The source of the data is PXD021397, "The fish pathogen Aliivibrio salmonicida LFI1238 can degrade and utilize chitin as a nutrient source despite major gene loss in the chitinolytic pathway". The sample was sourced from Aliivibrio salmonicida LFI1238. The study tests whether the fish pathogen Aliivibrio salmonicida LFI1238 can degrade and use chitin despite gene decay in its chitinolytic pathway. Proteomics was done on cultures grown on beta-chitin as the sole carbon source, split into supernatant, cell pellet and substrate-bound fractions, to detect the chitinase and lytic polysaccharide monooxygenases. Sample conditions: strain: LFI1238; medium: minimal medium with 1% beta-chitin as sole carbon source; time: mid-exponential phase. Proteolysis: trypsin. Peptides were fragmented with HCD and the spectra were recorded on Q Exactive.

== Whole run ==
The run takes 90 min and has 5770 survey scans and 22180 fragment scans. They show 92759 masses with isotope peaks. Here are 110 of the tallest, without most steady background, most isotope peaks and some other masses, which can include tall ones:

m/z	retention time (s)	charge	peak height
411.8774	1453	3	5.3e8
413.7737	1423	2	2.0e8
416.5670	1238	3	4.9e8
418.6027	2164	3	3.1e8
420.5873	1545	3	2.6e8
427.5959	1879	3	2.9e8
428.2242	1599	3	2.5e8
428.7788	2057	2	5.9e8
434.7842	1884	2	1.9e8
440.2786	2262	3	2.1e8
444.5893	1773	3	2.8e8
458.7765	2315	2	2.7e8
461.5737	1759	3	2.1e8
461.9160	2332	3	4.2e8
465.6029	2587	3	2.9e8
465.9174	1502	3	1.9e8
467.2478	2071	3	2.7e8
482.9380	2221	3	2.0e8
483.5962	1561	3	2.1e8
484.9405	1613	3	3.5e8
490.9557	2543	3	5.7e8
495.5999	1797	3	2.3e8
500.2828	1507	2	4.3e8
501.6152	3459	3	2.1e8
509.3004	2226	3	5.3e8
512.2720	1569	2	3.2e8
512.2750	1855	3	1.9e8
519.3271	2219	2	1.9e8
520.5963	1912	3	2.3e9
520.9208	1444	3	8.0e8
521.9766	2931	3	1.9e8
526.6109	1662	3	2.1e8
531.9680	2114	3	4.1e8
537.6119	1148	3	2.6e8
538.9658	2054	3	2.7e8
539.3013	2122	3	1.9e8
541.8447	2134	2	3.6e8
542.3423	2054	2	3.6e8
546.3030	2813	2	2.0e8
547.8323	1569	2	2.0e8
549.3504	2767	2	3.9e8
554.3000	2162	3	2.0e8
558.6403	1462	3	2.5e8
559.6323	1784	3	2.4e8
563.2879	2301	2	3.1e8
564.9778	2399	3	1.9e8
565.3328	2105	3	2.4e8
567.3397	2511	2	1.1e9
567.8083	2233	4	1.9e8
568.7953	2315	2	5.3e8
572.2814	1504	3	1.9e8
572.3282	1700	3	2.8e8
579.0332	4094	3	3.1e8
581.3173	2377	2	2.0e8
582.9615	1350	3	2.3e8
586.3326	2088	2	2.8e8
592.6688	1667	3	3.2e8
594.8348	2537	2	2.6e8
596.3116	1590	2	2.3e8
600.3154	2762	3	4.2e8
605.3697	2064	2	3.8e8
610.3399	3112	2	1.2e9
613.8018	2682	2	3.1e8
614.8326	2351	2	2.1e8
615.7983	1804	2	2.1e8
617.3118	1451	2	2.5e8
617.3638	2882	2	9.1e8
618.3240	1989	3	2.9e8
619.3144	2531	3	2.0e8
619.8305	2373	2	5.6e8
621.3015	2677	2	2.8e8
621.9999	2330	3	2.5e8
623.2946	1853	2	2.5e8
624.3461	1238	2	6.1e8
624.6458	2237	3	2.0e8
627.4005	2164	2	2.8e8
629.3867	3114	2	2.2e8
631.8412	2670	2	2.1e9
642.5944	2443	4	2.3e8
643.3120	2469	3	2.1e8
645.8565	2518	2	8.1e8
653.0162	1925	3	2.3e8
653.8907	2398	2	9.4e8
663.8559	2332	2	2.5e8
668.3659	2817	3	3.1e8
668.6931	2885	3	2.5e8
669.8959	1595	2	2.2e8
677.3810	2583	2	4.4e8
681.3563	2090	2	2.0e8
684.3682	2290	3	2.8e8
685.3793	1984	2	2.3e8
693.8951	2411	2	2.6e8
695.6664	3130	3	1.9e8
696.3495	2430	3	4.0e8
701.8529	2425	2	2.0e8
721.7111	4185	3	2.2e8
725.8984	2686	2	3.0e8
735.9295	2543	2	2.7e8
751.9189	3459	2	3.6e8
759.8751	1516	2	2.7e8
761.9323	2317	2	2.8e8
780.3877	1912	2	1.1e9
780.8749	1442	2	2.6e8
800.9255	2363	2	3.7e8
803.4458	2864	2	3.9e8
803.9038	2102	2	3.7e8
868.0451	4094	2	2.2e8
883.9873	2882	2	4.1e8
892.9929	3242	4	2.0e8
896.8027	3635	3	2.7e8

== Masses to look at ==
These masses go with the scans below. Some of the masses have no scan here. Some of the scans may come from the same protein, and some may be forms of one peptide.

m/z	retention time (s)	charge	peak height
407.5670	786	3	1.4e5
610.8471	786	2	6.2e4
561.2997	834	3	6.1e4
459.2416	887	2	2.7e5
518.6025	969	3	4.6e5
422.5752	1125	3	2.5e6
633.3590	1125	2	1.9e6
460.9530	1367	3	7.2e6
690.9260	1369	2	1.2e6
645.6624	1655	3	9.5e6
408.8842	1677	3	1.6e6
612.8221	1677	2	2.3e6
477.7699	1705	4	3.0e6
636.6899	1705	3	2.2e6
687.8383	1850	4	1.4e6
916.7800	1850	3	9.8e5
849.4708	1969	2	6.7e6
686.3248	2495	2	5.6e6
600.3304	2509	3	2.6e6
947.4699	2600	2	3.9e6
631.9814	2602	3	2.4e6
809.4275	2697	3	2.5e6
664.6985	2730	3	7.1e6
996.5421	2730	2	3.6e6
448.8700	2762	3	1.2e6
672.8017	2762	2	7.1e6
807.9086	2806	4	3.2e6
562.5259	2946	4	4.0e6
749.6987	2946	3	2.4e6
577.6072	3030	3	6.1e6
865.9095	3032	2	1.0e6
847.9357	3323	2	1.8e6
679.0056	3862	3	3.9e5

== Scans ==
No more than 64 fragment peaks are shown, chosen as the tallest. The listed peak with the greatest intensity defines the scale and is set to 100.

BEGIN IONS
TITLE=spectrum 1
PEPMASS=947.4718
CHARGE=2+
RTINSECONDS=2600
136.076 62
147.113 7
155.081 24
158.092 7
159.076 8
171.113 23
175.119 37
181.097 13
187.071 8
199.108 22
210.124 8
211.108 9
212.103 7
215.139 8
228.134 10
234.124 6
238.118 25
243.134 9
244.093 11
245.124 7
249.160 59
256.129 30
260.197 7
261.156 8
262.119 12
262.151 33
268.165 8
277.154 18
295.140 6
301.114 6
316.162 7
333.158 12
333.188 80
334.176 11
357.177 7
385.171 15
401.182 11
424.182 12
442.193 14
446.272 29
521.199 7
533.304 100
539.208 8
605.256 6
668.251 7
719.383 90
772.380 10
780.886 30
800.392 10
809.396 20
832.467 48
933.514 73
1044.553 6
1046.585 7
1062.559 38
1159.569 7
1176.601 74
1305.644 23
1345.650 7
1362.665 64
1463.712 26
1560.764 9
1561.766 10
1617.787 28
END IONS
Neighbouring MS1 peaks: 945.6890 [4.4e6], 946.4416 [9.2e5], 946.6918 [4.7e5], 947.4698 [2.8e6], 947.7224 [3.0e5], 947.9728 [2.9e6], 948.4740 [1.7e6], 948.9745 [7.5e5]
Peptide: IYGPTGENETLWSIASR, 0.99
Protein: Membrane protein (VSAL_I1074, B6EIW5)
Explained peaks:
- 136.076: imm. Y
- 155.081: int. GP
- 158.092: y1-NH3
- 159.076: int. TG
- 171.113: int. PT-CO
- 175.119: y1
- 181.097: int. PT-H2O
- 187.071: int. GE
- 199.108: int. PT
- 215.139: int. TL
- 238.118: int. GPT-H2O
- 244.093: int. EN
- 245.124: y2-NH3
- 249.160: a2
- 256.129: int. GPT
- 262.151: y2
- 277.154: b2
- 301.114: int. GEN
- 316.162: b3-H2O
- 333.188: y3
- 334.176: b3
- 385.171: int. PTGE
- 446.272: y4
- 533.304: y5
- 719.383: y6
- 780.886: y14(2+)
- 800.392: y15-H2O(2+)
- 809.396: y15(2+)
- 832.467: y7
- 933.514: y8
- 1044.553: y9-H2O
- 1062.559: y9
- 1159.569: y10-NH3
- 1176.601: y10
- 1305.644: y11
- 1362.665: y12
- 1463.712: y13
- 1560.764: y14
- 1561.766: b14
- 1617.787: y15

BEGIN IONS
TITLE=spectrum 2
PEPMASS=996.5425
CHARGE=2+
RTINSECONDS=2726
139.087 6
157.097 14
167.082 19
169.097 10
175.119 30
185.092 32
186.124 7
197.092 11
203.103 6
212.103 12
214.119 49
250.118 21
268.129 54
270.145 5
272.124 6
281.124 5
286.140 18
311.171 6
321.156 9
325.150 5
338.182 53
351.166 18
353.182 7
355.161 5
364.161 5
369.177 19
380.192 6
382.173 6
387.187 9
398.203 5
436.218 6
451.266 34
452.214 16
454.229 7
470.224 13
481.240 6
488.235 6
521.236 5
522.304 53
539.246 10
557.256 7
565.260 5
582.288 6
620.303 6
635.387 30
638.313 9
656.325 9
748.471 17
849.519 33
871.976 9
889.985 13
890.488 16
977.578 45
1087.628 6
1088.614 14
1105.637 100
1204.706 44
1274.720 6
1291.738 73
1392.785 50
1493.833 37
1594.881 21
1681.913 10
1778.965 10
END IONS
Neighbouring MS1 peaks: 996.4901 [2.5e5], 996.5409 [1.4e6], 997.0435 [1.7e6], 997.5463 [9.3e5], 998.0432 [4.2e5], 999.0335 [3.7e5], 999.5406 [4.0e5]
Peptide: VNPSTTTSVQQTLLAIYR, 0.99
Protein: Membrane protein (VSAL_I1074, B6EIW5)
Explained peaks:
- 157.097: int. PS-CO
- 167.082: int. PS-H2O
- 175.119: y1
- 185.092: int. PS
- 186.124: a2
- 197.092: b2-NH3
- 203.103: int. TT
- 212.103: int. NP
- 214.119: b2
- 268.129: int. PST-H2O
- 286.140: int. PST
- 311.171: b3
- 321.156: y2-NH3
- 338.182: y2
- 380.192: b4-H2O
- 387.187: int. PSTT
- 398.203: b4
- 451.266: y3
- 481.240: b5-H2O
- 488.235: int. PSTTT
- 522.304: y4
- 582.288: b6-H2O
- 635.387: y5
- 748.471: y6
- 849.519: y7
- 889.985: y16(2+)
- 890.488: y16(2+) iso1
- 977.578: y8
- 1087.628: y9-H2O
- 1088.614: y9-NH3
- 1105.637: y9
- 1204.706: y10
- 1274.720: y11-NH3
- 1291.738: y11
- 1392.785: y12
- 1493.833: y13
- 1594.881: y14
- 1681.913: y15
- 1778.965: y16

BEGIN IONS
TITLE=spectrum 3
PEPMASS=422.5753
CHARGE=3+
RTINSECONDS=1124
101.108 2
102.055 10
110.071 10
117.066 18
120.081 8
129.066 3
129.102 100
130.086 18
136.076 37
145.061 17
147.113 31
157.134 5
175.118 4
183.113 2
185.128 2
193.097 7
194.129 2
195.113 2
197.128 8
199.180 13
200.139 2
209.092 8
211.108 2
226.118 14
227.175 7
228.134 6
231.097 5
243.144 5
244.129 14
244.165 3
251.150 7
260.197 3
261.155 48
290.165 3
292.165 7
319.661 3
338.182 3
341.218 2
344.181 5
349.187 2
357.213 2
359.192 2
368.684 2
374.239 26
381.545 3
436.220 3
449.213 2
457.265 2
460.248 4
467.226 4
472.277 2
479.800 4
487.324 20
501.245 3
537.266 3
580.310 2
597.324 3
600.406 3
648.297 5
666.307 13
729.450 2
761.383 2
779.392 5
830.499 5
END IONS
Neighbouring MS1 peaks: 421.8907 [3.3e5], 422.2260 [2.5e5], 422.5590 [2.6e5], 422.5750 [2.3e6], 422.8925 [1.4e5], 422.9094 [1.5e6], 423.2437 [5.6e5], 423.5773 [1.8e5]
Peptide: SGYKTEILINK, 0.99
Protein: Membrane protein (VSAL_I1251, B6EJY9)
Explained peaks:
- 101.108: imm. K
- 102.055: imm. E
- 117.066: a2
- 129.102: y1-H2O
- 130.086: y1-NH3
- 136.076: imm. Y
- 145.061: b2
- 147.113: y1
- 199.180: int. IL-CO
- 200.139: int. IN-CO
- 227.175: int. IL
- 228.134: int. IN
- 231.097: int. TE
- 243.144: y2-H2O
- 244.129: y2-NH3
- 244.165: y4(2+)
- 261.155: y2
- 292.165: int. YK
- 341.218: int. LIN
- 344.181: int. TEI
- 349.187: int. GYK
- 357.213: y3-NH3
- 359.192: int. KTE
- 374.239: y3
- 436.220: b4
- 457.265: int. TEIL
- 472.277: int. KTEI
- 479.800: y8(2+)
- 487.324: y4
- 537.266: b5
- 600.406: y5
- 648.297: b6-H2O
- 666.307: b6
- 729.450: y6
- 761.383: b7-H2O
- 779.392: b7
- 830.499: y7
Probably mixed in: LHSELSSSYLK, charge 3, m/z 421.89; its peaks: b2 251.150, y2 260.197, b3 338.182, b4 467.226, b5 580.310, y5 597.324

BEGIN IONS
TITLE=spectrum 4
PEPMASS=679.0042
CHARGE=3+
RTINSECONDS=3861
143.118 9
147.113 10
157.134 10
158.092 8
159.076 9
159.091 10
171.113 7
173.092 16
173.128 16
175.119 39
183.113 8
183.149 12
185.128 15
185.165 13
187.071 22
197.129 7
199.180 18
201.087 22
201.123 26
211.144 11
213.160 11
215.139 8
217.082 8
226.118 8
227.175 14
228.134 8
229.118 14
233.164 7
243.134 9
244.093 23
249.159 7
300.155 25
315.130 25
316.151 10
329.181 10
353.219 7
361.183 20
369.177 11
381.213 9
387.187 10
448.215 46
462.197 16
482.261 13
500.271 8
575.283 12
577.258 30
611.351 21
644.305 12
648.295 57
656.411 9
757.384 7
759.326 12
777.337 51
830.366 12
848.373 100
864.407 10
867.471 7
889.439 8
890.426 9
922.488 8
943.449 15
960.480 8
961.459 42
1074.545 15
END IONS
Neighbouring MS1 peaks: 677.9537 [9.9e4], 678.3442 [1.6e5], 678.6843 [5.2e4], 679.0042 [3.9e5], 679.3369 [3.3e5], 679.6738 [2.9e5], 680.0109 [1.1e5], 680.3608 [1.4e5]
Peptide: ADQFLSIDALIAEAESGER, 0.99
Protein: Membrane protein (VSAL_I1074, B6EIW5)
Explained peaks:
- 157.134: int. AL-CO
- 158.092: y1-NH3
- 159.076: a2
- 173.092: int. AE-CO
- 173.128: int. LS-CO
- 175.119: y1
- 183.113: int. LS-H2O
- 185.128: int. AL
- 187.071: b2
- 199.180: int. LI-CO
- 201.087: int. AE
- 201.123: int. LS
- 217.082: int. ES
- 227.175: int. LI
- 229.118: int. ID
- 244.093: int. DQ
- 300.155: int. IDA
- 315.130: b3
- 316.151: int. SID
- 361.183: y3
- 387.187: int. SIDA
- 448.215: y4
- 462.197: b4
- 575.283: b5
- 577.258: y5
- 644.305: b6-H2O
- 648.295: y6
- 757.384: b7-H2O
- 759.326: y7-H2O
- 777.337: y7
- 830.366: y8-H2O
- 848.373: y8
- 890.426: b8
- 943.449: b9-H2O
- 961.459: b9
- 1074.545: b10

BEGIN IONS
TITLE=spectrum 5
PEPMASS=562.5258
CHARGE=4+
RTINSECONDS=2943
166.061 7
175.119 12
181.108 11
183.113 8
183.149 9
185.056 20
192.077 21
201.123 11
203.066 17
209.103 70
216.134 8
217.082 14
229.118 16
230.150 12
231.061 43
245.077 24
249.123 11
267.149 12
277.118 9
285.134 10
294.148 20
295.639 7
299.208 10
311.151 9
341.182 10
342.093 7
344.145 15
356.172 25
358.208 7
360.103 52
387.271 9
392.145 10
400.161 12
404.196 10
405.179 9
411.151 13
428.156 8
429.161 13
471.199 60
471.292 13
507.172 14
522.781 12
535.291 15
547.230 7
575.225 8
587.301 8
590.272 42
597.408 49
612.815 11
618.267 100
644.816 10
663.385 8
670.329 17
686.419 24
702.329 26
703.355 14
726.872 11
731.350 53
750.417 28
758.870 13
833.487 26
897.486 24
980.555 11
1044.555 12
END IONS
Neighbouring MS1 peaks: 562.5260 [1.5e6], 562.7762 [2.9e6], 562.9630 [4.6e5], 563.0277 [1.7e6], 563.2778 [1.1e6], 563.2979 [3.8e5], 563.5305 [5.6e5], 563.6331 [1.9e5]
Peptide: AHFDFIIDDEFFSKLQM(ox)K, 0.99
Protein: Membrane protein (VSAL_I1251, B6EJY9)
Explained peaks:
- 181.108: a2
- 201.123: int. ID-CO
- 203.066: int. DD-CO
- 209.103: b2
- 216.134: int. SK
- 217.082: int. DE-CO
- 229.118: int. ID
- 230.150: y2-CH4SO
- 231.061: int. DD
- 245.077: int. DE
- 277.118: y2-NH3
- 285.134: int. HF
- 294.148: y2
- 342.093: int. DDE-H2O
- 344.145: int. IDD
- 356.172: b3
- 358.208: y3-CH4SO
- 360.103: int. DDE
- 392.145: int. DEF
- 400.161: int. HFD
- 404.196: y3-H2O
- 405.179: y3-NH3
- 471.199: b4
- 471.292: y4-CH4SO
- 507.172: int. DDEF
- 522.781: y8(2+)
- 535.291: y4
- 547.230: int. HFDF
- 587.301: y9(2+)
- 590.272: a5
- 612.815: y10-CH4SO(2+)
- 618.267: b5
- 644.816: y10(2+)
- 663.385: y5
- 670.329: y11-CH4SO(2+)
- 686.419: y6-CH4SO
- 702.329: y11(2+)
- 703.355: a6
- 726.872: y12-CH4SO(2+)
- 731.350: b6
- 750.417: y6
- 758.870: y12(2+)
- 833.487: y7-CH4SO
- 897.486: y7
- 980.555: y8-CH4SO
- 1044.555: y8

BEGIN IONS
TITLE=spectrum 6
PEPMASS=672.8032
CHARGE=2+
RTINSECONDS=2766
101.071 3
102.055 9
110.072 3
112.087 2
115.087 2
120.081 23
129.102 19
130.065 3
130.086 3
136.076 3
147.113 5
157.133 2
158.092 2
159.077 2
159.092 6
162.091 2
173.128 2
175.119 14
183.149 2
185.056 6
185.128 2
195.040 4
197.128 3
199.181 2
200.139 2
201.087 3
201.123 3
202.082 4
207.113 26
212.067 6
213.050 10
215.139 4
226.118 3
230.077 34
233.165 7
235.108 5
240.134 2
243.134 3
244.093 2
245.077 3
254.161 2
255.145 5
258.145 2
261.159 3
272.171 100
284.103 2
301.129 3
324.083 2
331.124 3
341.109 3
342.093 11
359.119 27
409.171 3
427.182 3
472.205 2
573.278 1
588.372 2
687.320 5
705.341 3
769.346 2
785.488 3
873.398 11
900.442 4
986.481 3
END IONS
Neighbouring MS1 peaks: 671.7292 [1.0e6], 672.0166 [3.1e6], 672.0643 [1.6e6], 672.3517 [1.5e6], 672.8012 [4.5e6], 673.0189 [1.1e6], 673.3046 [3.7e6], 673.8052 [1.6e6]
Peptide: DNEIWNWDPR, 0.99
Protein: Membrane protein (VSAL_I1251, B6EJY9)
Explained peaks:
- 102.055: imm. E
- 112.087: imm. R-NH3
- 158.092: y1-NH3
- 159.092: imm. W
- 175.119: y1
- 202.082: a2
- 212.067: b2-H2O
- 213.050: b2-NH3
- 215.139: int. EI-CO
- 230.077: b2
- 243.134: int. EI
- 244.093: int. NE
- 254.161: y2-H2O
- 255.145: y2-NH3
- 272.171: y2
- 301.129: int. WN
- 331.124: a3
- 341.109: b3-H2O
- 342.093: b3-NH3
- 359.119: b3
- 472.205: b4
- 573.278: y4
- 687.320: y5
- 873.398: y6
- 986.481: y7

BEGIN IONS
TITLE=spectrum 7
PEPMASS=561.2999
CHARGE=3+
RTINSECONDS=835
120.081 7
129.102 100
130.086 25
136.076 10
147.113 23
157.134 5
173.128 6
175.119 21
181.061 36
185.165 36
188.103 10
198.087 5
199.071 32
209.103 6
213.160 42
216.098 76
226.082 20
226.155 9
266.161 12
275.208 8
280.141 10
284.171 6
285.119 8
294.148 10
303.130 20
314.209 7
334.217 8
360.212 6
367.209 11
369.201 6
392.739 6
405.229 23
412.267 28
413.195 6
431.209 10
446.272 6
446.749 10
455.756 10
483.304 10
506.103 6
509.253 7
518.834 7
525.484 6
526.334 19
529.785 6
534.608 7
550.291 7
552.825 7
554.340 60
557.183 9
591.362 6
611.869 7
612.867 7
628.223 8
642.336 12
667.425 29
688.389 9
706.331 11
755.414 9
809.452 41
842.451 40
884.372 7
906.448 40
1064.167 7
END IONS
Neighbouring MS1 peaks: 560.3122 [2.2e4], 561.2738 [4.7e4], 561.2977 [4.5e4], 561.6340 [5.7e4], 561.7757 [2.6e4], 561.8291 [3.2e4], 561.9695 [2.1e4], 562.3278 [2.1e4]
Peptide: ENTDDAKQLLAAHKK, 0.99
Protein: Membrane protein (VSAL_I1074, B6EIW5)
Explained peaks:
- 129.102: y1-H2O
- 130.086: y1-NH3
- 147.113: y1
- 216.098: a2
- 226.082: b2-H2O
- 275.208: y2
- 280.141: int. AAH
- 334.217: y6(2+)
- 412.267: y3
- 446.272: y8-NH3(2+)
- 483.304: y4
- 518.834: y9(2+)
- 554.340: y5
- 557.183: b5-H2O
- 611.869: y11(2+)
- 628.223: b6-H2O
- 667.425: y6
- 884.372: b8-H2O

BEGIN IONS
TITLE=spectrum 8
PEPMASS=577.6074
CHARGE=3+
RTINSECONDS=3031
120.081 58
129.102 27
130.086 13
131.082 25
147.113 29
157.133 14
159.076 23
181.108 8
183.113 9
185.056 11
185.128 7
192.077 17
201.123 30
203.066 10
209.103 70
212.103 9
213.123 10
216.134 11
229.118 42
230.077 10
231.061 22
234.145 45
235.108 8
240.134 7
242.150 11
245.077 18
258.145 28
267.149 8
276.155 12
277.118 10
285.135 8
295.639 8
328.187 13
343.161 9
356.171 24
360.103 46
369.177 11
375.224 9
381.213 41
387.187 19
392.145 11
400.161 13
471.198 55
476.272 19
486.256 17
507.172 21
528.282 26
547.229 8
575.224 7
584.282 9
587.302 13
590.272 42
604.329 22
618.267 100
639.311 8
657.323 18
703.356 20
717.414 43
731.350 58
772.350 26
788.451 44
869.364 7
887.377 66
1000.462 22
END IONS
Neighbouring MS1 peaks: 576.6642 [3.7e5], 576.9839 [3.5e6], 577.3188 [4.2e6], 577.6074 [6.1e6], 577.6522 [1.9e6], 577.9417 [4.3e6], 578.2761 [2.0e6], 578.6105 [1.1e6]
Relative to scan 5, this peptide measures about 516.27 Da lighter. The peaks in common include that scan's b2, b3, b4, b5 and b6. Moved by the same mass: that scan's y5 to 147.113 (y1 here), y6 to 234.145 (y2 here), y7 to 381.213 (y3 here), y8 to 528.282 (y4 here).
Peptide: AHFDFIIDDEFFSK, 0.99
Protein: Membrane protein (VSAL_I1251, B6EJY9)
Explained peaks:
- 120.081: imm. F
- 129.102: y1-H2O
- 130.086: y1-NH3
- 147.113: y1
- 181.108: a2
- 201.123: int. ID-CO
- 203.066: int. DD-CO
- 209.103: b2
- 216.134: y2-H2O
- 229.118: int. ID
- 231.061: int. DD
- 234.145: y2
- 235.108: int. FS
- 245.077: int. DE
- 277.118: int. EF
- 285.135: int. HF
- 356.171: b3
- 360.103: int. DDE
- 381.213: y3
- 392.145: int. DEF
- 400.161: int. HFD
- 471.198: b4
- 507.172: int. DDEF
- 528.282: y4
- 547.229: int. HFDF
- 590.272: a5
- 618.267: b5
- 639.311: y5-H2O
- 657.323: y5
- 703.356: a6
- 731.350: b6
- 772.350: y6
- 869.364: y7-H2O
- 887.377: y7
- 1000.462: y8
Probably mixed in: SAVEVLDNLAIQTVEK, charge 3, m/z 576.99; its peaks: b2 159.076, b3 258.145, y2 276.155, y3 375.224, b4 387.187, y4 476.272, b5 486.256, y5 604.329, y6 717.414, y7 788.451

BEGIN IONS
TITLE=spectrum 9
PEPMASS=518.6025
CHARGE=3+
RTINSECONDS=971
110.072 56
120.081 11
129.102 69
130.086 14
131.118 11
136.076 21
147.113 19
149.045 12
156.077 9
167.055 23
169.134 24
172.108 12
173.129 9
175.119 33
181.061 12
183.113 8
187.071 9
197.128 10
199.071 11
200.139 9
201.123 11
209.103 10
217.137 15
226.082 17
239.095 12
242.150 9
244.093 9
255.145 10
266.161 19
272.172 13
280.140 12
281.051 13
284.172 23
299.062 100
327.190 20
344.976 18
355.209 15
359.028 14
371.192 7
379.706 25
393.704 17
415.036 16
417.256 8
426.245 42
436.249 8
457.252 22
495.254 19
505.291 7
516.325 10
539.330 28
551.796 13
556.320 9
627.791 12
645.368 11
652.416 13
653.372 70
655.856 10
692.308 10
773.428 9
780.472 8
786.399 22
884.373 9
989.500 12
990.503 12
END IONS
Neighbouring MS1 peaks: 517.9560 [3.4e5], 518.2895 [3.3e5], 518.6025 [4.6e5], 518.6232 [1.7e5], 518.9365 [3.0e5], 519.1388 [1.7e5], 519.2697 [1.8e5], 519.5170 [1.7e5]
Against scan 7, this peptide measures about 128.09 Da lighter. The peaks in common include scan 7's y1. Moved by the same mass: scan 7's y3 to 284.172 (y2 here), y4 to 355.209 (y3 here), y5 to 426.245 (y4 here), y6 to 539.330 (y5 here).
Peptide: ENTDDAKQLLAAHK, 0.99
Protein: Membrane protein (VSAL_I1074, B6EIW5)
Explained peaks:
- 110.072: imm. H
- 129.102: y1-H2O
- 130.086: y1-NH3
- 147.113: y1
- 226.082: b2-H2O
- 244.093: b2
- 266.161: y2-H2O
- 280.140: int. AAH
- 284.172: y2
- 355.209: y3
- 426.245: y4
- 539.330: y5
- 652.416: y6
- 655.856: y12(2+)
- 780.472: y7
- 884.373: b8-H2O
Probably mixed in: LGVNHQHIPVNAPR, charge 3, m/z 517.96; its peaks: y1 175.119, y2 272.172, y4 457.252, y5 556.320, y6 653.372, b7 786.399

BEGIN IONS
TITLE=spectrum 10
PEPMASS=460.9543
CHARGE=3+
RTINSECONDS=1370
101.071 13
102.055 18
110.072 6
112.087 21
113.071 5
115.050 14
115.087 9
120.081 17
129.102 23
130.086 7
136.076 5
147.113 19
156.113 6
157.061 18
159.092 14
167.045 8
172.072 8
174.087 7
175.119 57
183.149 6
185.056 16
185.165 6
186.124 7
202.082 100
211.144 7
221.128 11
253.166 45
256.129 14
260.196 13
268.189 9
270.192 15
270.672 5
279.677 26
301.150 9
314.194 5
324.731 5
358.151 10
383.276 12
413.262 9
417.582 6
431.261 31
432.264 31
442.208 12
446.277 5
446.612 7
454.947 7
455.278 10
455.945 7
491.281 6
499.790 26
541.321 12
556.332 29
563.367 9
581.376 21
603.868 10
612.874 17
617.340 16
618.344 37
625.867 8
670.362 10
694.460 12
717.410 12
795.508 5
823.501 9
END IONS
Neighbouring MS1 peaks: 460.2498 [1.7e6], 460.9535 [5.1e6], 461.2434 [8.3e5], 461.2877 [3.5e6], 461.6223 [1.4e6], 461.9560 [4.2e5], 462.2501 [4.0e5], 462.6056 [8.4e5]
Peptide: LRLPTLEQVRR, 0.99
Protein: Membrane protein (VSAL_I1074, B6EIW5)
Explained peaks:
- 101.071: imm. Q
- 102.055: imm. E
- 112.087: imm. R-NH3
- 175.119: y1
- 253.166: b2-NH3
- 270.192: b2
- 279.677: y4(2+)
- 314.194: y2-NH3
- 383.276: b3
- 413.262: y3-NH3
- 454.947: p-H2O(3+)
- 455.278: p-NH3(3+)
- 491.281: y8-NH3(2+)
- 499.790: y8(2+)
- 541.321: y4-NH3
- 556.332: y9(2+)
- 563.367: b5-H2O
- 581.376: b5
- 603.868: b10(2+)
- 625.867: y10-NH3(2+)
- 670.362: y5-NH3
- 694.460: b6
- 795.508: a7
- 823.501: b7

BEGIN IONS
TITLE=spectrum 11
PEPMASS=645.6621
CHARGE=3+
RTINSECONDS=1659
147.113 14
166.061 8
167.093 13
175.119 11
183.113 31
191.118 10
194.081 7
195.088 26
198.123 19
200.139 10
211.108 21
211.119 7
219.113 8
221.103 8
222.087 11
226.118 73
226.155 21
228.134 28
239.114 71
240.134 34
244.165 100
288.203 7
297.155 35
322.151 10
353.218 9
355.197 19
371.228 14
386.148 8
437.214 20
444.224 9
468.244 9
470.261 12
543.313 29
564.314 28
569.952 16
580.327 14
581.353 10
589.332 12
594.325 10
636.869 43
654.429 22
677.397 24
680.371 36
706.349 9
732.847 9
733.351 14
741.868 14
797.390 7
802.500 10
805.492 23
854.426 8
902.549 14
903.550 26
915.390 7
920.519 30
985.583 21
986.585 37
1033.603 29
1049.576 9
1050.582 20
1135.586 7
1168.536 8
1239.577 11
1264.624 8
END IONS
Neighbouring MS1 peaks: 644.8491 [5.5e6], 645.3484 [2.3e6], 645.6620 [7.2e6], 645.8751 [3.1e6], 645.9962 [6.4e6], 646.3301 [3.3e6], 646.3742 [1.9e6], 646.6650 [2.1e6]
Peptide: LNPQAFENNNIHGLEPK, 0.99
Protein: Membrane protein (VSAL_I1074, B6EIW5)
Explained peaks:
- 147.113: y1
- 200.139: a2
- 211.108: b2-NH3
- 226.155: y2-H2O
- 228.134: b2
- 244.165: y2
- 297.155: int. PQA
- 355.197: y3-H2O
- 437.214: int. HGLE
- 444.224: int. PQAF
- 543.313: y5
- 569.952: y15(3+)
- 680.371: y6
- 706.349: y12(2+)
- 733.351: y13-NH3(2+)
- 741.868: y13(2+)
- 797.390: y14-NH3(2+)
- 854.426: y15(2+)
- 1135.586: y10
- 1264.624: y11
Probably mixed in: THM(ox)TFPVLLGR, charge 2, m/z 644.35; its peaks: y1 175.119, b2 239.114, b3 386.148, y6 654.429, y8 902.549, y9 1049.576

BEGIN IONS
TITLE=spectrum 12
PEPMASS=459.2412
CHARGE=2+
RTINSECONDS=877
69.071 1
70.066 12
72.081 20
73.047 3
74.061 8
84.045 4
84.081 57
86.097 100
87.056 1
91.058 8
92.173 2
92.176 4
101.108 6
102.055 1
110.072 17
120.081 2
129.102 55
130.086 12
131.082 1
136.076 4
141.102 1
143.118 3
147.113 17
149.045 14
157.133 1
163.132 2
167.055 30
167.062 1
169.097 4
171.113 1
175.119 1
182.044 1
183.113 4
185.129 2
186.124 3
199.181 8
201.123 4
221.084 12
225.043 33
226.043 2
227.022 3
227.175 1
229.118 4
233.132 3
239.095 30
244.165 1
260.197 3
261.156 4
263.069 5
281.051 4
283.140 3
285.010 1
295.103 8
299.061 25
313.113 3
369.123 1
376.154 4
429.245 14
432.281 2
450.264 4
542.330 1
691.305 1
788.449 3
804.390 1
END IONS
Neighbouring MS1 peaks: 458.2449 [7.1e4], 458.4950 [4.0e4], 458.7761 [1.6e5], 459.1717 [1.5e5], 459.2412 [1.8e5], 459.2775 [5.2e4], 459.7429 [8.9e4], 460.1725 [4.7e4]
Peptide: IDM(ox)IPANK, 0.99
Protein: Membrane protein (VSAL_I1251, B6EJY9)
Explained peaks:
- 70.066: imm. P
- 84.081: imm. K-NH3
- 86.097: imm. L/I
- 87.056: imm. N
- 101.108: imm. K
- 129.102: y1-H2O
- 130.086: y1-NH3
- 147.113: y1
- 201.123: a2
- 229.118: b2
- 261.156: y2
- 283.140: int. PAN
- 376.154: b3
- 429.245: y4
- 542.330: y5
- 804.390: y7

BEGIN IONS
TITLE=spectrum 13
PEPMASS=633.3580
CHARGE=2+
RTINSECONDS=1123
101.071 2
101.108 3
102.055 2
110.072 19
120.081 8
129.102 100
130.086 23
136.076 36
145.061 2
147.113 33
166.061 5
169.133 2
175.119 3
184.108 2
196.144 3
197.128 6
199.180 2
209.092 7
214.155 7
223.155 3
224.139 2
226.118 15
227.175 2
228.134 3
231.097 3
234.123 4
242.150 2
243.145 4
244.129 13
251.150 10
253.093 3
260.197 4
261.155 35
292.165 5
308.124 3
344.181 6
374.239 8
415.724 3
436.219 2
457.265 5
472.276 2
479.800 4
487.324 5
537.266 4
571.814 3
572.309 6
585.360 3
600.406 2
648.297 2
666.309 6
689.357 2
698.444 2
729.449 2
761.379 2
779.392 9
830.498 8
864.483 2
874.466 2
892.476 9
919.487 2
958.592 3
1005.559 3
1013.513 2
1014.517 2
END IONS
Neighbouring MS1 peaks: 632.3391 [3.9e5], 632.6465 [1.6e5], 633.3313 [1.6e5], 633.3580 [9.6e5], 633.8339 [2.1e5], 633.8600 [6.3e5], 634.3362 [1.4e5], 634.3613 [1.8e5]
The same neutral mass as scan 3, in a different charge state and at about the same time. Recurring here: scan 3's y1, y2, y3, y4, y5, y6, y7 and y8(2+).
Peptide: SGYKTEILINK, 0.99
Protein: Membrane protein (VSAL_I1251, B6EJY9)
Explained peaks:
- 101.108: imm. K
- 102.055: imm. E
- 129.102: y1-H2O
- 130.086: y1-NH3
- 136.076: imm. Y
- 145.061: b2
- 147.113: y1
- 199.180: int. IL-CO
- 227.175: int. IL
- 228.134: int. IN
- 231.097: int. TE
- 243.145: y2-H2O
- 244.129: y2-NH3
- 261.155: y2
- 292.165: int. YK
- 308.124: b3
- 344.181: int. TEI
- 374.239: y3
- 436.219: b4
- 457.265: int. TEIL
- 472.276: int. KTEI
- 479.800: y8(2+)
- 487.324: y4
- 537.266: b5
- 600.406: y5
- 648.297: b6-H2O
- 666.309: b6
- 729.449: y6
- 761.379: b7-H2O
- 779.392: b7
- 830.498: y7
- 864.483: a8
- 874.466: b8-H2O
- 892.476: b8
- 958.592: y8
- 1005.559: b9

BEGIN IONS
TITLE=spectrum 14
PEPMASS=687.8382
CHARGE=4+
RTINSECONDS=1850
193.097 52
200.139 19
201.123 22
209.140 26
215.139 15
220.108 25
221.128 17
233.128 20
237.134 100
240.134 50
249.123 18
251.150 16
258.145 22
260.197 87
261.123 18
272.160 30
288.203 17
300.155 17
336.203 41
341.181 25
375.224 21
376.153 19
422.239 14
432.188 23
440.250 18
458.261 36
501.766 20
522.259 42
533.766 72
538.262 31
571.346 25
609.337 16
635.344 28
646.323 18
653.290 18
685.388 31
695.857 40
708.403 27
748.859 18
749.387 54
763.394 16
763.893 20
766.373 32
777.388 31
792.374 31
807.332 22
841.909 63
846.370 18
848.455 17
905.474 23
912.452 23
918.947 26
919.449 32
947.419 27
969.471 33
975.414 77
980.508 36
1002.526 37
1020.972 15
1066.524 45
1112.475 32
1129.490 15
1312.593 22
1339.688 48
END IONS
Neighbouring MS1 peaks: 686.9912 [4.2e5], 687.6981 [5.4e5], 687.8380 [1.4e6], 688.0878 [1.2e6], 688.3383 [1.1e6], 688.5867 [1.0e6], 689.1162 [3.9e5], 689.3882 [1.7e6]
Peptide: VSAISLHPDRGEAGYEPGYNIM(ox)DLK, 0.99
Protein: Calcineurin-like phosphoesterase (VSAL_p840_64, B6ET35)
Explained peaks:
- 240.134: b3-H2O
- 258.145: b3
- 260.197: y2
- 272.160: int. SAI
- 375.224: y3
- 376.153: int. IM(ox)D
- 432.188: int. PGYN
- 440.250: b5-H2O
- 458.261: b5
- 501.766: y9-CH4SO(2+)
- 522.259: y4
- 533.766: y9(2+)
- 571.346: b6
- 635.344: y5
- 685.388: y6-CH4SO
- 695.857: b14(2+)
- 708.403: b7
- 749.387: y6
- 777.388: b15(2+)
- 841.909: b16(2+)
- 848.455: y7-CH4SO
- 905.474: y8-CH4SO
- 912.452: y7
- 918.947: b18(2+)
- 919.449: b18(2+) iso1
- 969.471: y8
- 1002.526: y9-CH4SO
- 1020.972: y18(2+)
- 1066.524: y9
Probably mixed in: VHVAEGKPYVTILDYAER, charge 3, m/z 687.37; its peaks: b2 237.134, b3 336.203, y4 538.262, y5 653.290, y6 766.373, y8 980.508, y11 1339.688

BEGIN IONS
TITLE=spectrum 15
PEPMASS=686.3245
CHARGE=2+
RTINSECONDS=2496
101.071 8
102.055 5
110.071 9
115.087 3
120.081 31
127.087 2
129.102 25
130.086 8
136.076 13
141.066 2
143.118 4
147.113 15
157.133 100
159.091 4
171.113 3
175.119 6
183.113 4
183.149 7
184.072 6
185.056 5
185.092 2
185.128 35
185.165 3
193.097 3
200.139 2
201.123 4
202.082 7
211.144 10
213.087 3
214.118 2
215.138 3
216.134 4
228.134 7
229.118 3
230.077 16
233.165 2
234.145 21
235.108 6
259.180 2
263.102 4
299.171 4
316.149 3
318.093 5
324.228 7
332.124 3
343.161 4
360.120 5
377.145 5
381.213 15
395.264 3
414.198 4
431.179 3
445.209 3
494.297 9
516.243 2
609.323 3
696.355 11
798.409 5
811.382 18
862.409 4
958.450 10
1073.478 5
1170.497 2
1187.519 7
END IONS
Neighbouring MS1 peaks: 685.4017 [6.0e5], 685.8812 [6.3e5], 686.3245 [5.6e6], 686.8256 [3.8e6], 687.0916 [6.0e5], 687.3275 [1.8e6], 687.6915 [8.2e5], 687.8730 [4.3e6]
Peptide: ALNDFDSDLFSK, 0.99
Protein: Membrane protein (VSAL_I1074, B6EIW5)
Explained peaks:
- 120.081: imm. F
- 129.102: y1-H2O
- 130.086: y1-NH3
- 147.113: y1
- 157.133: a2
- 185.128: b2
- 200.139: int. LN-CO
- 201.123: int. DL-CO
- 202.082: int. ND-CO
- 216.134: y2-H2O
- 228.134: int. LN
- 229.118: int. DL
- 230.077: int. ND
- 234.145: y2
- 235.108: int. FS
- 263.102: int. DF
- 299.171: b3
- 316.149: int. SDL
- 318.093: int. DSD
- 343.161: int. LND
- 377.145: int. NDF
- 381.213: y3
- 414.198: b4
- 431.179: int. DSDL
- 494.297: y4
- 609.323: y5
- 696.355: y6
- 811.382: y7
- 958.450: y8
- 1073.478: y9
- 1170.497: y10-NH3
- 1187.519: y10

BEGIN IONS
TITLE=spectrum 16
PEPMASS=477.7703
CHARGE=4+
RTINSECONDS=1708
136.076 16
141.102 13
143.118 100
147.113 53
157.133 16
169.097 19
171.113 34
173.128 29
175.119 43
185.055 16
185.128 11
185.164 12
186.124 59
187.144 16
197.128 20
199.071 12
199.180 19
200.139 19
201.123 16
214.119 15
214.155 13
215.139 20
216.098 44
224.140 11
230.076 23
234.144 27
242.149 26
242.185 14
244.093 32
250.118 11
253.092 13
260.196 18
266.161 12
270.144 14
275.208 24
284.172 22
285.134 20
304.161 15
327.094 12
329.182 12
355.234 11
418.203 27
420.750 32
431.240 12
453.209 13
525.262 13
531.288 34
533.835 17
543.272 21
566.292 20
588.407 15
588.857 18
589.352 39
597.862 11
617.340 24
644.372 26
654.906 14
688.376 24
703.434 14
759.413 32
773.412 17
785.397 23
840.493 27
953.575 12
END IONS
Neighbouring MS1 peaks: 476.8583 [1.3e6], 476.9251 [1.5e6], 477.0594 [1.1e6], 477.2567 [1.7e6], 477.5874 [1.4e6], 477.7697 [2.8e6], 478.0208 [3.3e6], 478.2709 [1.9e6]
Peptide: AVDNNSLQLIHDSIIKK, 0.99
Protein: Calcineurin-like phosphoesterase (VSAL_p840_64, B6ET35)
Explained peaks:
- 143.118: a2
- 147.113: y1
- 171.113: b2
- 275.208: y2
- 329.182: int. SLQ
- 355.234: int. LQL
- 420.750: y7(2+)
- 453.209: int. IHDS
- 533.835: y9(2+)
- 588.407: y5
- 588.857: y10-H2O(2+)
- 589.352: y10-NH3(2+)
- 597.862: y10(2+)
- 703.434: y6
- 840.493: y7
- 953.575: y8

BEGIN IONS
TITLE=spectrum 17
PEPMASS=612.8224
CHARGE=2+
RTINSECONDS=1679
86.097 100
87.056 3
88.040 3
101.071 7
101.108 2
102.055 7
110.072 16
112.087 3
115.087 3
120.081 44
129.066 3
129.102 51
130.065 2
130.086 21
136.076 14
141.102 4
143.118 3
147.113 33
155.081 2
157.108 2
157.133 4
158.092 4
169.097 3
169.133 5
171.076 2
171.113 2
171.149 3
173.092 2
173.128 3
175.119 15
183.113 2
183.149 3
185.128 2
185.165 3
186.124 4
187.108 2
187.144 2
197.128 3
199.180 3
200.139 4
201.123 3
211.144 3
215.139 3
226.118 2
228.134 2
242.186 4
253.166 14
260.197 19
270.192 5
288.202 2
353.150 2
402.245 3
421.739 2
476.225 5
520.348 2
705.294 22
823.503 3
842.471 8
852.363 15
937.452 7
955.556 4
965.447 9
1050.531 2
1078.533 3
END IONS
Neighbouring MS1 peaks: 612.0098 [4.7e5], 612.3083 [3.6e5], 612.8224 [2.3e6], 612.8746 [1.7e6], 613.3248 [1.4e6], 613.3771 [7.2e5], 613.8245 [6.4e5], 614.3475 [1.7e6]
Peptide: RFGDNDFILK, 0.99
Protein: Calcineurin-like phosphoesterase (VSAL_p840_64, B6ET35)
Explained peaks:
- 86.097: imm. L/I
- 87.056: imm. N
- 88.040: imm. D
- 101.108: imm. K
- 112.087: imm. R-NH3
- 120.081: imm. F
- 129.102: y1-H2O
- 130.086: y1-NH3
- 147.113: y1
- 242.186: y2-H2O
- 260.197: y2
- 353.150: b6(2+)
- 476.225: b4
- 520.348: y4
- 705.294: b6
- 852.363: b7
- 937.452: a8
- 965.447: b8
- 1050.531: y9-H2O
- 1078.533: b9

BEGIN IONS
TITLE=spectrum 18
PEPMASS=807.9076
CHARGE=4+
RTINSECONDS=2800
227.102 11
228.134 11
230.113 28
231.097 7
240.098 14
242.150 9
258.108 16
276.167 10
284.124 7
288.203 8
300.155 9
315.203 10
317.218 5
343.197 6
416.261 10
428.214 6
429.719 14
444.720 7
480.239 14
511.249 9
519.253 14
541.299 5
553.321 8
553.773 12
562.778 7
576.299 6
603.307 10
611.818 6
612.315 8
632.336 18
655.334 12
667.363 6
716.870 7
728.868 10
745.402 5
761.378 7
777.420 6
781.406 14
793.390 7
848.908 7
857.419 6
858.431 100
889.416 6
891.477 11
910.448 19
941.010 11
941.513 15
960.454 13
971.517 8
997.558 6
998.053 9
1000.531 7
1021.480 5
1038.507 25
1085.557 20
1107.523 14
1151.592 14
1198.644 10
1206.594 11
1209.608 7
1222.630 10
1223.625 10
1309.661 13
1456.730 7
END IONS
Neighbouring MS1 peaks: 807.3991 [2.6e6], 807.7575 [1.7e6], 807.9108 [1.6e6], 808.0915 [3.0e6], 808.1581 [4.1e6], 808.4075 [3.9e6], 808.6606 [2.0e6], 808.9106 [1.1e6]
Peptide: TAGLGELKTELATTEQEFSALQENNHQLR, 0.99
Protein: Membrane protein (VSAL_I1074, B6EIW5)
Explained peaks:
- 228.134: int. GLG
- 230.113: b3
- 242.150: int. AGL
- 288.203: y2
- 315.203: a4
- 343.197: b4
- 416.261: y3
- 511.249: b6-H2O
- 553.321: y4
- 576.299: y9(2+)
- 603.307: y10-NH3(2+)
- 611.818: y10(2+)
- 612.315: y10(2+) iso1
- 655.334: y11(2+)
- 667.363: y5
- 728.868: y12(2+)
- 781.406: y6
- 793.390: y13(2+)
- 848.908: y14-NH3(2+)
- 857.419: y14(2+)
- 910.448: y7
- 1000.531: b10
- 1021.480: y8-NH3
- 1038.507: y8
- 1151.592: y9
- 1222.630: y10
- 1223.625: y10 iso1
- 1309.661: y11
- 1456.730: y12
Probably mixed in: AVEQLVLDKASFEFREELGIK, charge 3, m/z 807.77; its peaks: b3 300.155, y3 317.218, b4 428.214, b5 541.299

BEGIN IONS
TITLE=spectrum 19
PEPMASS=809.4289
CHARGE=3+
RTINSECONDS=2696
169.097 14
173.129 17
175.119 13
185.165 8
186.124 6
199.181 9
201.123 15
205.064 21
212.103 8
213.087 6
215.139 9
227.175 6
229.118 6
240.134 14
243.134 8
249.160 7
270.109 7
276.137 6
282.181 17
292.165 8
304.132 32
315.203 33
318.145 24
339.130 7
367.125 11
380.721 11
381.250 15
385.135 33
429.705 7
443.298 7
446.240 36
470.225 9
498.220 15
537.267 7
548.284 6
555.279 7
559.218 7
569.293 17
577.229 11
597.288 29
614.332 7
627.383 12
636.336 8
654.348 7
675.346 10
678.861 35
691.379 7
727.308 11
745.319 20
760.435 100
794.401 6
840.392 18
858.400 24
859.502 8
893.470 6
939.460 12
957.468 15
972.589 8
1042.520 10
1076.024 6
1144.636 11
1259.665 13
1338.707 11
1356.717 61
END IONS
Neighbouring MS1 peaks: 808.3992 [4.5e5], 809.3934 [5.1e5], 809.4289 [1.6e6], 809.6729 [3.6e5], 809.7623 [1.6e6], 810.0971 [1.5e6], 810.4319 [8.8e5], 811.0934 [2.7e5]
Peptide: none found

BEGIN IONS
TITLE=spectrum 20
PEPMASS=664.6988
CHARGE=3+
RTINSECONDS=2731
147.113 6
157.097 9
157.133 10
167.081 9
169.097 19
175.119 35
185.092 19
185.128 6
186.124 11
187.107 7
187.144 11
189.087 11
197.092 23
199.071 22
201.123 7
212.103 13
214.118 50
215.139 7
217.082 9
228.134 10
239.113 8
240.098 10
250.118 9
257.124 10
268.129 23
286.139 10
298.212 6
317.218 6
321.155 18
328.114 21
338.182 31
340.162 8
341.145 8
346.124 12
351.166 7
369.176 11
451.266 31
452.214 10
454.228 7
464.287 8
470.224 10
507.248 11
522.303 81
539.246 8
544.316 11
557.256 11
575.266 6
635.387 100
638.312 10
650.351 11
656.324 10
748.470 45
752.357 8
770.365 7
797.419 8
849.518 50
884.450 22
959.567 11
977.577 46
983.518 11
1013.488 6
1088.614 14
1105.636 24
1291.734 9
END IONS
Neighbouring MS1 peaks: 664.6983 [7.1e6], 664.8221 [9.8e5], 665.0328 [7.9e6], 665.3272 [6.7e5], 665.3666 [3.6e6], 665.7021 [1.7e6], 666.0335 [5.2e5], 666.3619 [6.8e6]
Same neutral mass as scan 2, at another charge and at about the same time. Recurring here: scan 2's y3, y4, y5, y6, y7, y8, y9 and y11.
Peptide: VNPSTTTSVQQTLLAIYR, 0.99
Protein: Membrane protein (VSAL_I1074, B6EIW5)
Explained peaks:
- 157.097: int. PS-CO
- 157.133: int. LA-CO
- 167.081: int. PS-H2O
- 169.097: int. SV-H2O
- 175.119: y1
- 185.092: int. PS
- 185.128: int. LA
- 186.124: a2
- 187.107: int. SV
- 187.144: int. TL-CO
- 189.087: int. ST
- 197.092: b2-NH3
- 212.103: int. NP
- 214.118: b2
- 215.139: int. TL
- 228.134: int. VQ
- 257.124: int. QQ
- 268.129: int. PST-H2O
- 286.139: int. PST
- 298.212: int. LLA
- 321.155: y2-NH3
- 338.182: y2
- 451.266: y3
- 522.303: y4
- 544.316: y9-H2O(2+)
- 575.266: int. PSTTTS
- 635.387: y5
- 748.470: y6
- 770.365: b8-H2O
- 849.518: y7
- 959.567: y8-H2O
- 977.577: y8
- 1088.614: y9-NH3
- 1105.636: y9
- 1291.734: y11

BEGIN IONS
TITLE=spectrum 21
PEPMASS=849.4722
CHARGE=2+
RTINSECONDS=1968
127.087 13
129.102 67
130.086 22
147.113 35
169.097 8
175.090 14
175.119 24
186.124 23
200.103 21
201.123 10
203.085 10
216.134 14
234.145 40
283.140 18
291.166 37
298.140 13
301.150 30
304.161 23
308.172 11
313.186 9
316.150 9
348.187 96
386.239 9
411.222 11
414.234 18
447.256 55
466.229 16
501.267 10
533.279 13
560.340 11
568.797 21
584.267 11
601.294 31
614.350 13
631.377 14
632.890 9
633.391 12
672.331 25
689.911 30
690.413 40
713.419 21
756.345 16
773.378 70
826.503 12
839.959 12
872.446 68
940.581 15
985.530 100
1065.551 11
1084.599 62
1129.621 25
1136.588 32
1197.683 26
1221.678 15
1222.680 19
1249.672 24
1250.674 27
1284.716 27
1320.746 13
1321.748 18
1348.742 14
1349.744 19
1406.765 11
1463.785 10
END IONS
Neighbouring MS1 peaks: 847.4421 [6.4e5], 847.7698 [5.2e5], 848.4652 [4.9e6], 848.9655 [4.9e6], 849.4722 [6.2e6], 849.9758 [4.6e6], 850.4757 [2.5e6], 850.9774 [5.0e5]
Peptide: GKDLSLVLVTAPAEER, 0.99
Protein: Membrane protein (VSAL_I1251, B6EJY9)
Explained peaks:
- 169.097: b2-NH3
- 175.119: y1
- 186.124: b2
- 201.123: int. LS
- 283.140: b3-H2O
- 298.140: int. PAE
- 301.150: b3
- 304.161: y2
- 316.150: int. DLS
- 386.239: a4
- 414.234: b4
- 501.267: b5
- 584.267: y5-NH3
- 601.294: y5
- 614.350: b6
- 672.331: y6
- 713.419: b7
- 756.345: y7-NH3
- 773.378: y7
- 826.503: b8
- 872.446: y8
- 985.530: y9
- 1084.599: y10
- 1197.683: y11
- 1284.716: y12

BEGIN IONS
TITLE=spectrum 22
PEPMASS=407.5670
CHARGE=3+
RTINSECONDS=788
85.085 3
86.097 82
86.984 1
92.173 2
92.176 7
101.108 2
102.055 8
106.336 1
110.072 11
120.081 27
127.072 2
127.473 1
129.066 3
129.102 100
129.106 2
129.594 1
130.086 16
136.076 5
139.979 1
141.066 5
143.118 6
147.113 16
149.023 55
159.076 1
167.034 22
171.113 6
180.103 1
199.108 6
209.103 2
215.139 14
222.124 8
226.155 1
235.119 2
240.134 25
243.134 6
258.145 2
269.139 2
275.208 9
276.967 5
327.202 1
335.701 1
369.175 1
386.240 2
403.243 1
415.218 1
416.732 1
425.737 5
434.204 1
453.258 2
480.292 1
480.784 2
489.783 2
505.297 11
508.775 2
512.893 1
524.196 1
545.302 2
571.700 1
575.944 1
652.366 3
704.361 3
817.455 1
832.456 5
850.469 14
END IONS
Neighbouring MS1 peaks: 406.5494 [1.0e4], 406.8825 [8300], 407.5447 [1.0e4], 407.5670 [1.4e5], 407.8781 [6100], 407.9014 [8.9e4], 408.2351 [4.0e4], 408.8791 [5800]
Peptide: LEKPTFTEKK, 0.98
Protein: Membrane protein (VSAL_I1074, B6EIW5)
Explained peaks:
- 86.097: imm. L/I
- 101.108: imm. K
- 102.055: imm. E
- 120.081: imm. F
- 129.102: y1-H2O
- 129.594: y2-NH3(2+)
- 130.086: y1-NH3
- 147.113: y1
- 171.113: int. PT-CO
- 199.108: int. PT
- 215.139: a2
- 226.155: int. KP
- 240.134: int. EK-H2O
- 243.134: b2
- 258.145: int. EK
- 275.208: y2
- 327.202: int. KPT
- 386.240: y3-H2O
- 416.732: y7-H2O(2+)
- 425.737: y7(2+)
- 480.784: y8-H2O(2+)
- 489.783: y8(2+)
- 505.297: y4
- 545.302: y9-H2O(2+)
- 652.366: y5
- 704.361: int. PTFTEK
- 832.456: y7-H2O
- 850.469: y7

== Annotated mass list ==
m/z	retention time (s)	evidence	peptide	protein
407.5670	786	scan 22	LEKPTFTEKK	Membrane protein (B6EIW5)
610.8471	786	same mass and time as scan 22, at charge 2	LEKPTFTEKK	Membrane protein (B6EIW5)
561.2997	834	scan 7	ENTDDAKQLLAAHKK	Membrane protein (B6EIW5)
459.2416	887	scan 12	IDM(ox)IPANK	Membrane protein (B6EJY9)
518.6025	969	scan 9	ENTDDAKQLLAAHK	Membrane protein (B6EIW5)
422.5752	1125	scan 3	SGYKTEILINK	Membrane protein (B6EJY9)
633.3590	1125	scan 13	SGYKTEILINK	Membrane protein (B6EJY9)
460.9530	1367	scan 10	LRLPTLEQVRR	Membrane protein (B6EIW5)
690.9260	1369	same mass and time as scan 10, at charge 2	LRLPTLEQVRR	Membrane protein (B6EIW5)
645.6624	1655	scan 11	LNPQAFENNNIHGLEPK	Membrane protein (B6EIW5)
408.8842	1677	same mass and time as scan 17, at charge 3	RFGDNDFILK	Calcineurin-like phosphoesterase (B6ET35)
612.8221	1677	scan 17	RFGDNDFILK	Calcineurin-like phosphoesterase (B6ET35)
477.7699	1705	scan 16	AVDNNSLQLIHDSIIKK	Calcineurin-like phosphoesterase (B6ET35)
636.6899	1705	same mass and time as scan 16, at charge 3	AVDNNSLQLIHDSIIKK	Calcineurin-like phosphoesterase (B6ET35)
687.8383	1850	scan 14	VSAISLHPDRGEAGYEPGYNIM(ox)DLK	Calcineurin-like phosphoesterase (B6ET35)
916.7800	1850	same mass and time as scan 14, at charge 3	VSAISLHPDRGEAGYEPGYNIM(ox)DLK	Calcineurin-like phosphoesterase (B6ET35)
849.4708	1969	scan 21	GKDLSLVLVTAPAEER	Membrane protein (B6EJY9)
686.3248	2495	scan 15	ALNDFDSDLFSK	Membrane protein (B6EIW5)
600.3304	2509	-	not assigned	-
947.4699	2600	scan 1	IYGPTGENETLWSIASR	Membrane protein (B6EIW5)
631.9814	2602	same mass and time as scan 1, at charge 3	IYGPTGENETLWSIASR	Membrane protein (B6EIW5)
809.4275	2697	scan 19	not assigned	-
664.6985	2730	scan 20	VNPSTTTSVQQTLLAIYR	Membrane protein (B6EIW5)
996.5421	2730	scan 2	VNPSTTTSVQQTLLAIYR	Membrane protein (B6EIW5)
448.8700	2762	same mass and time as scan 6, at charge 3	DNEIWNWDPR	Membrane protein (B6EJY9)
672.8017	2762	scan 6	DNEIWNWDPR	Membrane protein (B6EJY9)
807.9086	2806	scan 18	TAGLGELKTELATTEQEFSALQENNHQLR	Membrane protein (B6EIW5)
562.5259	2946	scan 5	AHFDFIIDDEFFSKLQM(ox)K	Membrane protein (B6EJY9)
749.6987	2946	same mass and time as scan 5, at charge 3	AHFDFIIDDEFFSKLQM(ox)K	Membrane protein (B6EJY9)
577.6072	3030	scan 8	AHFDFIIDDEFFSK	Membrane protein (B6EJY9)
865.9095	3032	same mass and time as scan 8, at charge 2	AHFDFIIDDEFFSK	Membrane protein (B6EJY9)
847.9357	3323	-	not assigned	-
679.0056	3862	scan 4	ADQFLSIDALIAEAESGER	Membrane protein (B6EIW5)

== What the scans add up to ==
- Scans 1, 2, 4, 7, 9, 10, 11, 15, 18, 20 and 22: 10 peptides of Membrane protein (VSAL_I1074, B6EIW5). These scans cover residues 75-126, 129-154, 184-193, 208-236, 464-475 and 1174-1192 of its 1273 residues.
- Scans 3, 5, 6, 8, 12, 13 and 21: 6 peptides of Membrane protein (VSAL_I1251, B6EJY9). These scans cover residues 78-93, 101-110 and 223-259 of its 263 residues.
- Scans 14, 16 and 17: 3 peptides of Calcineurin-like phosphoesterase (VSAL_p840_64, B6ET35). These scans cover residues 259-283, 314-323 and 419-435 of its 437 residues.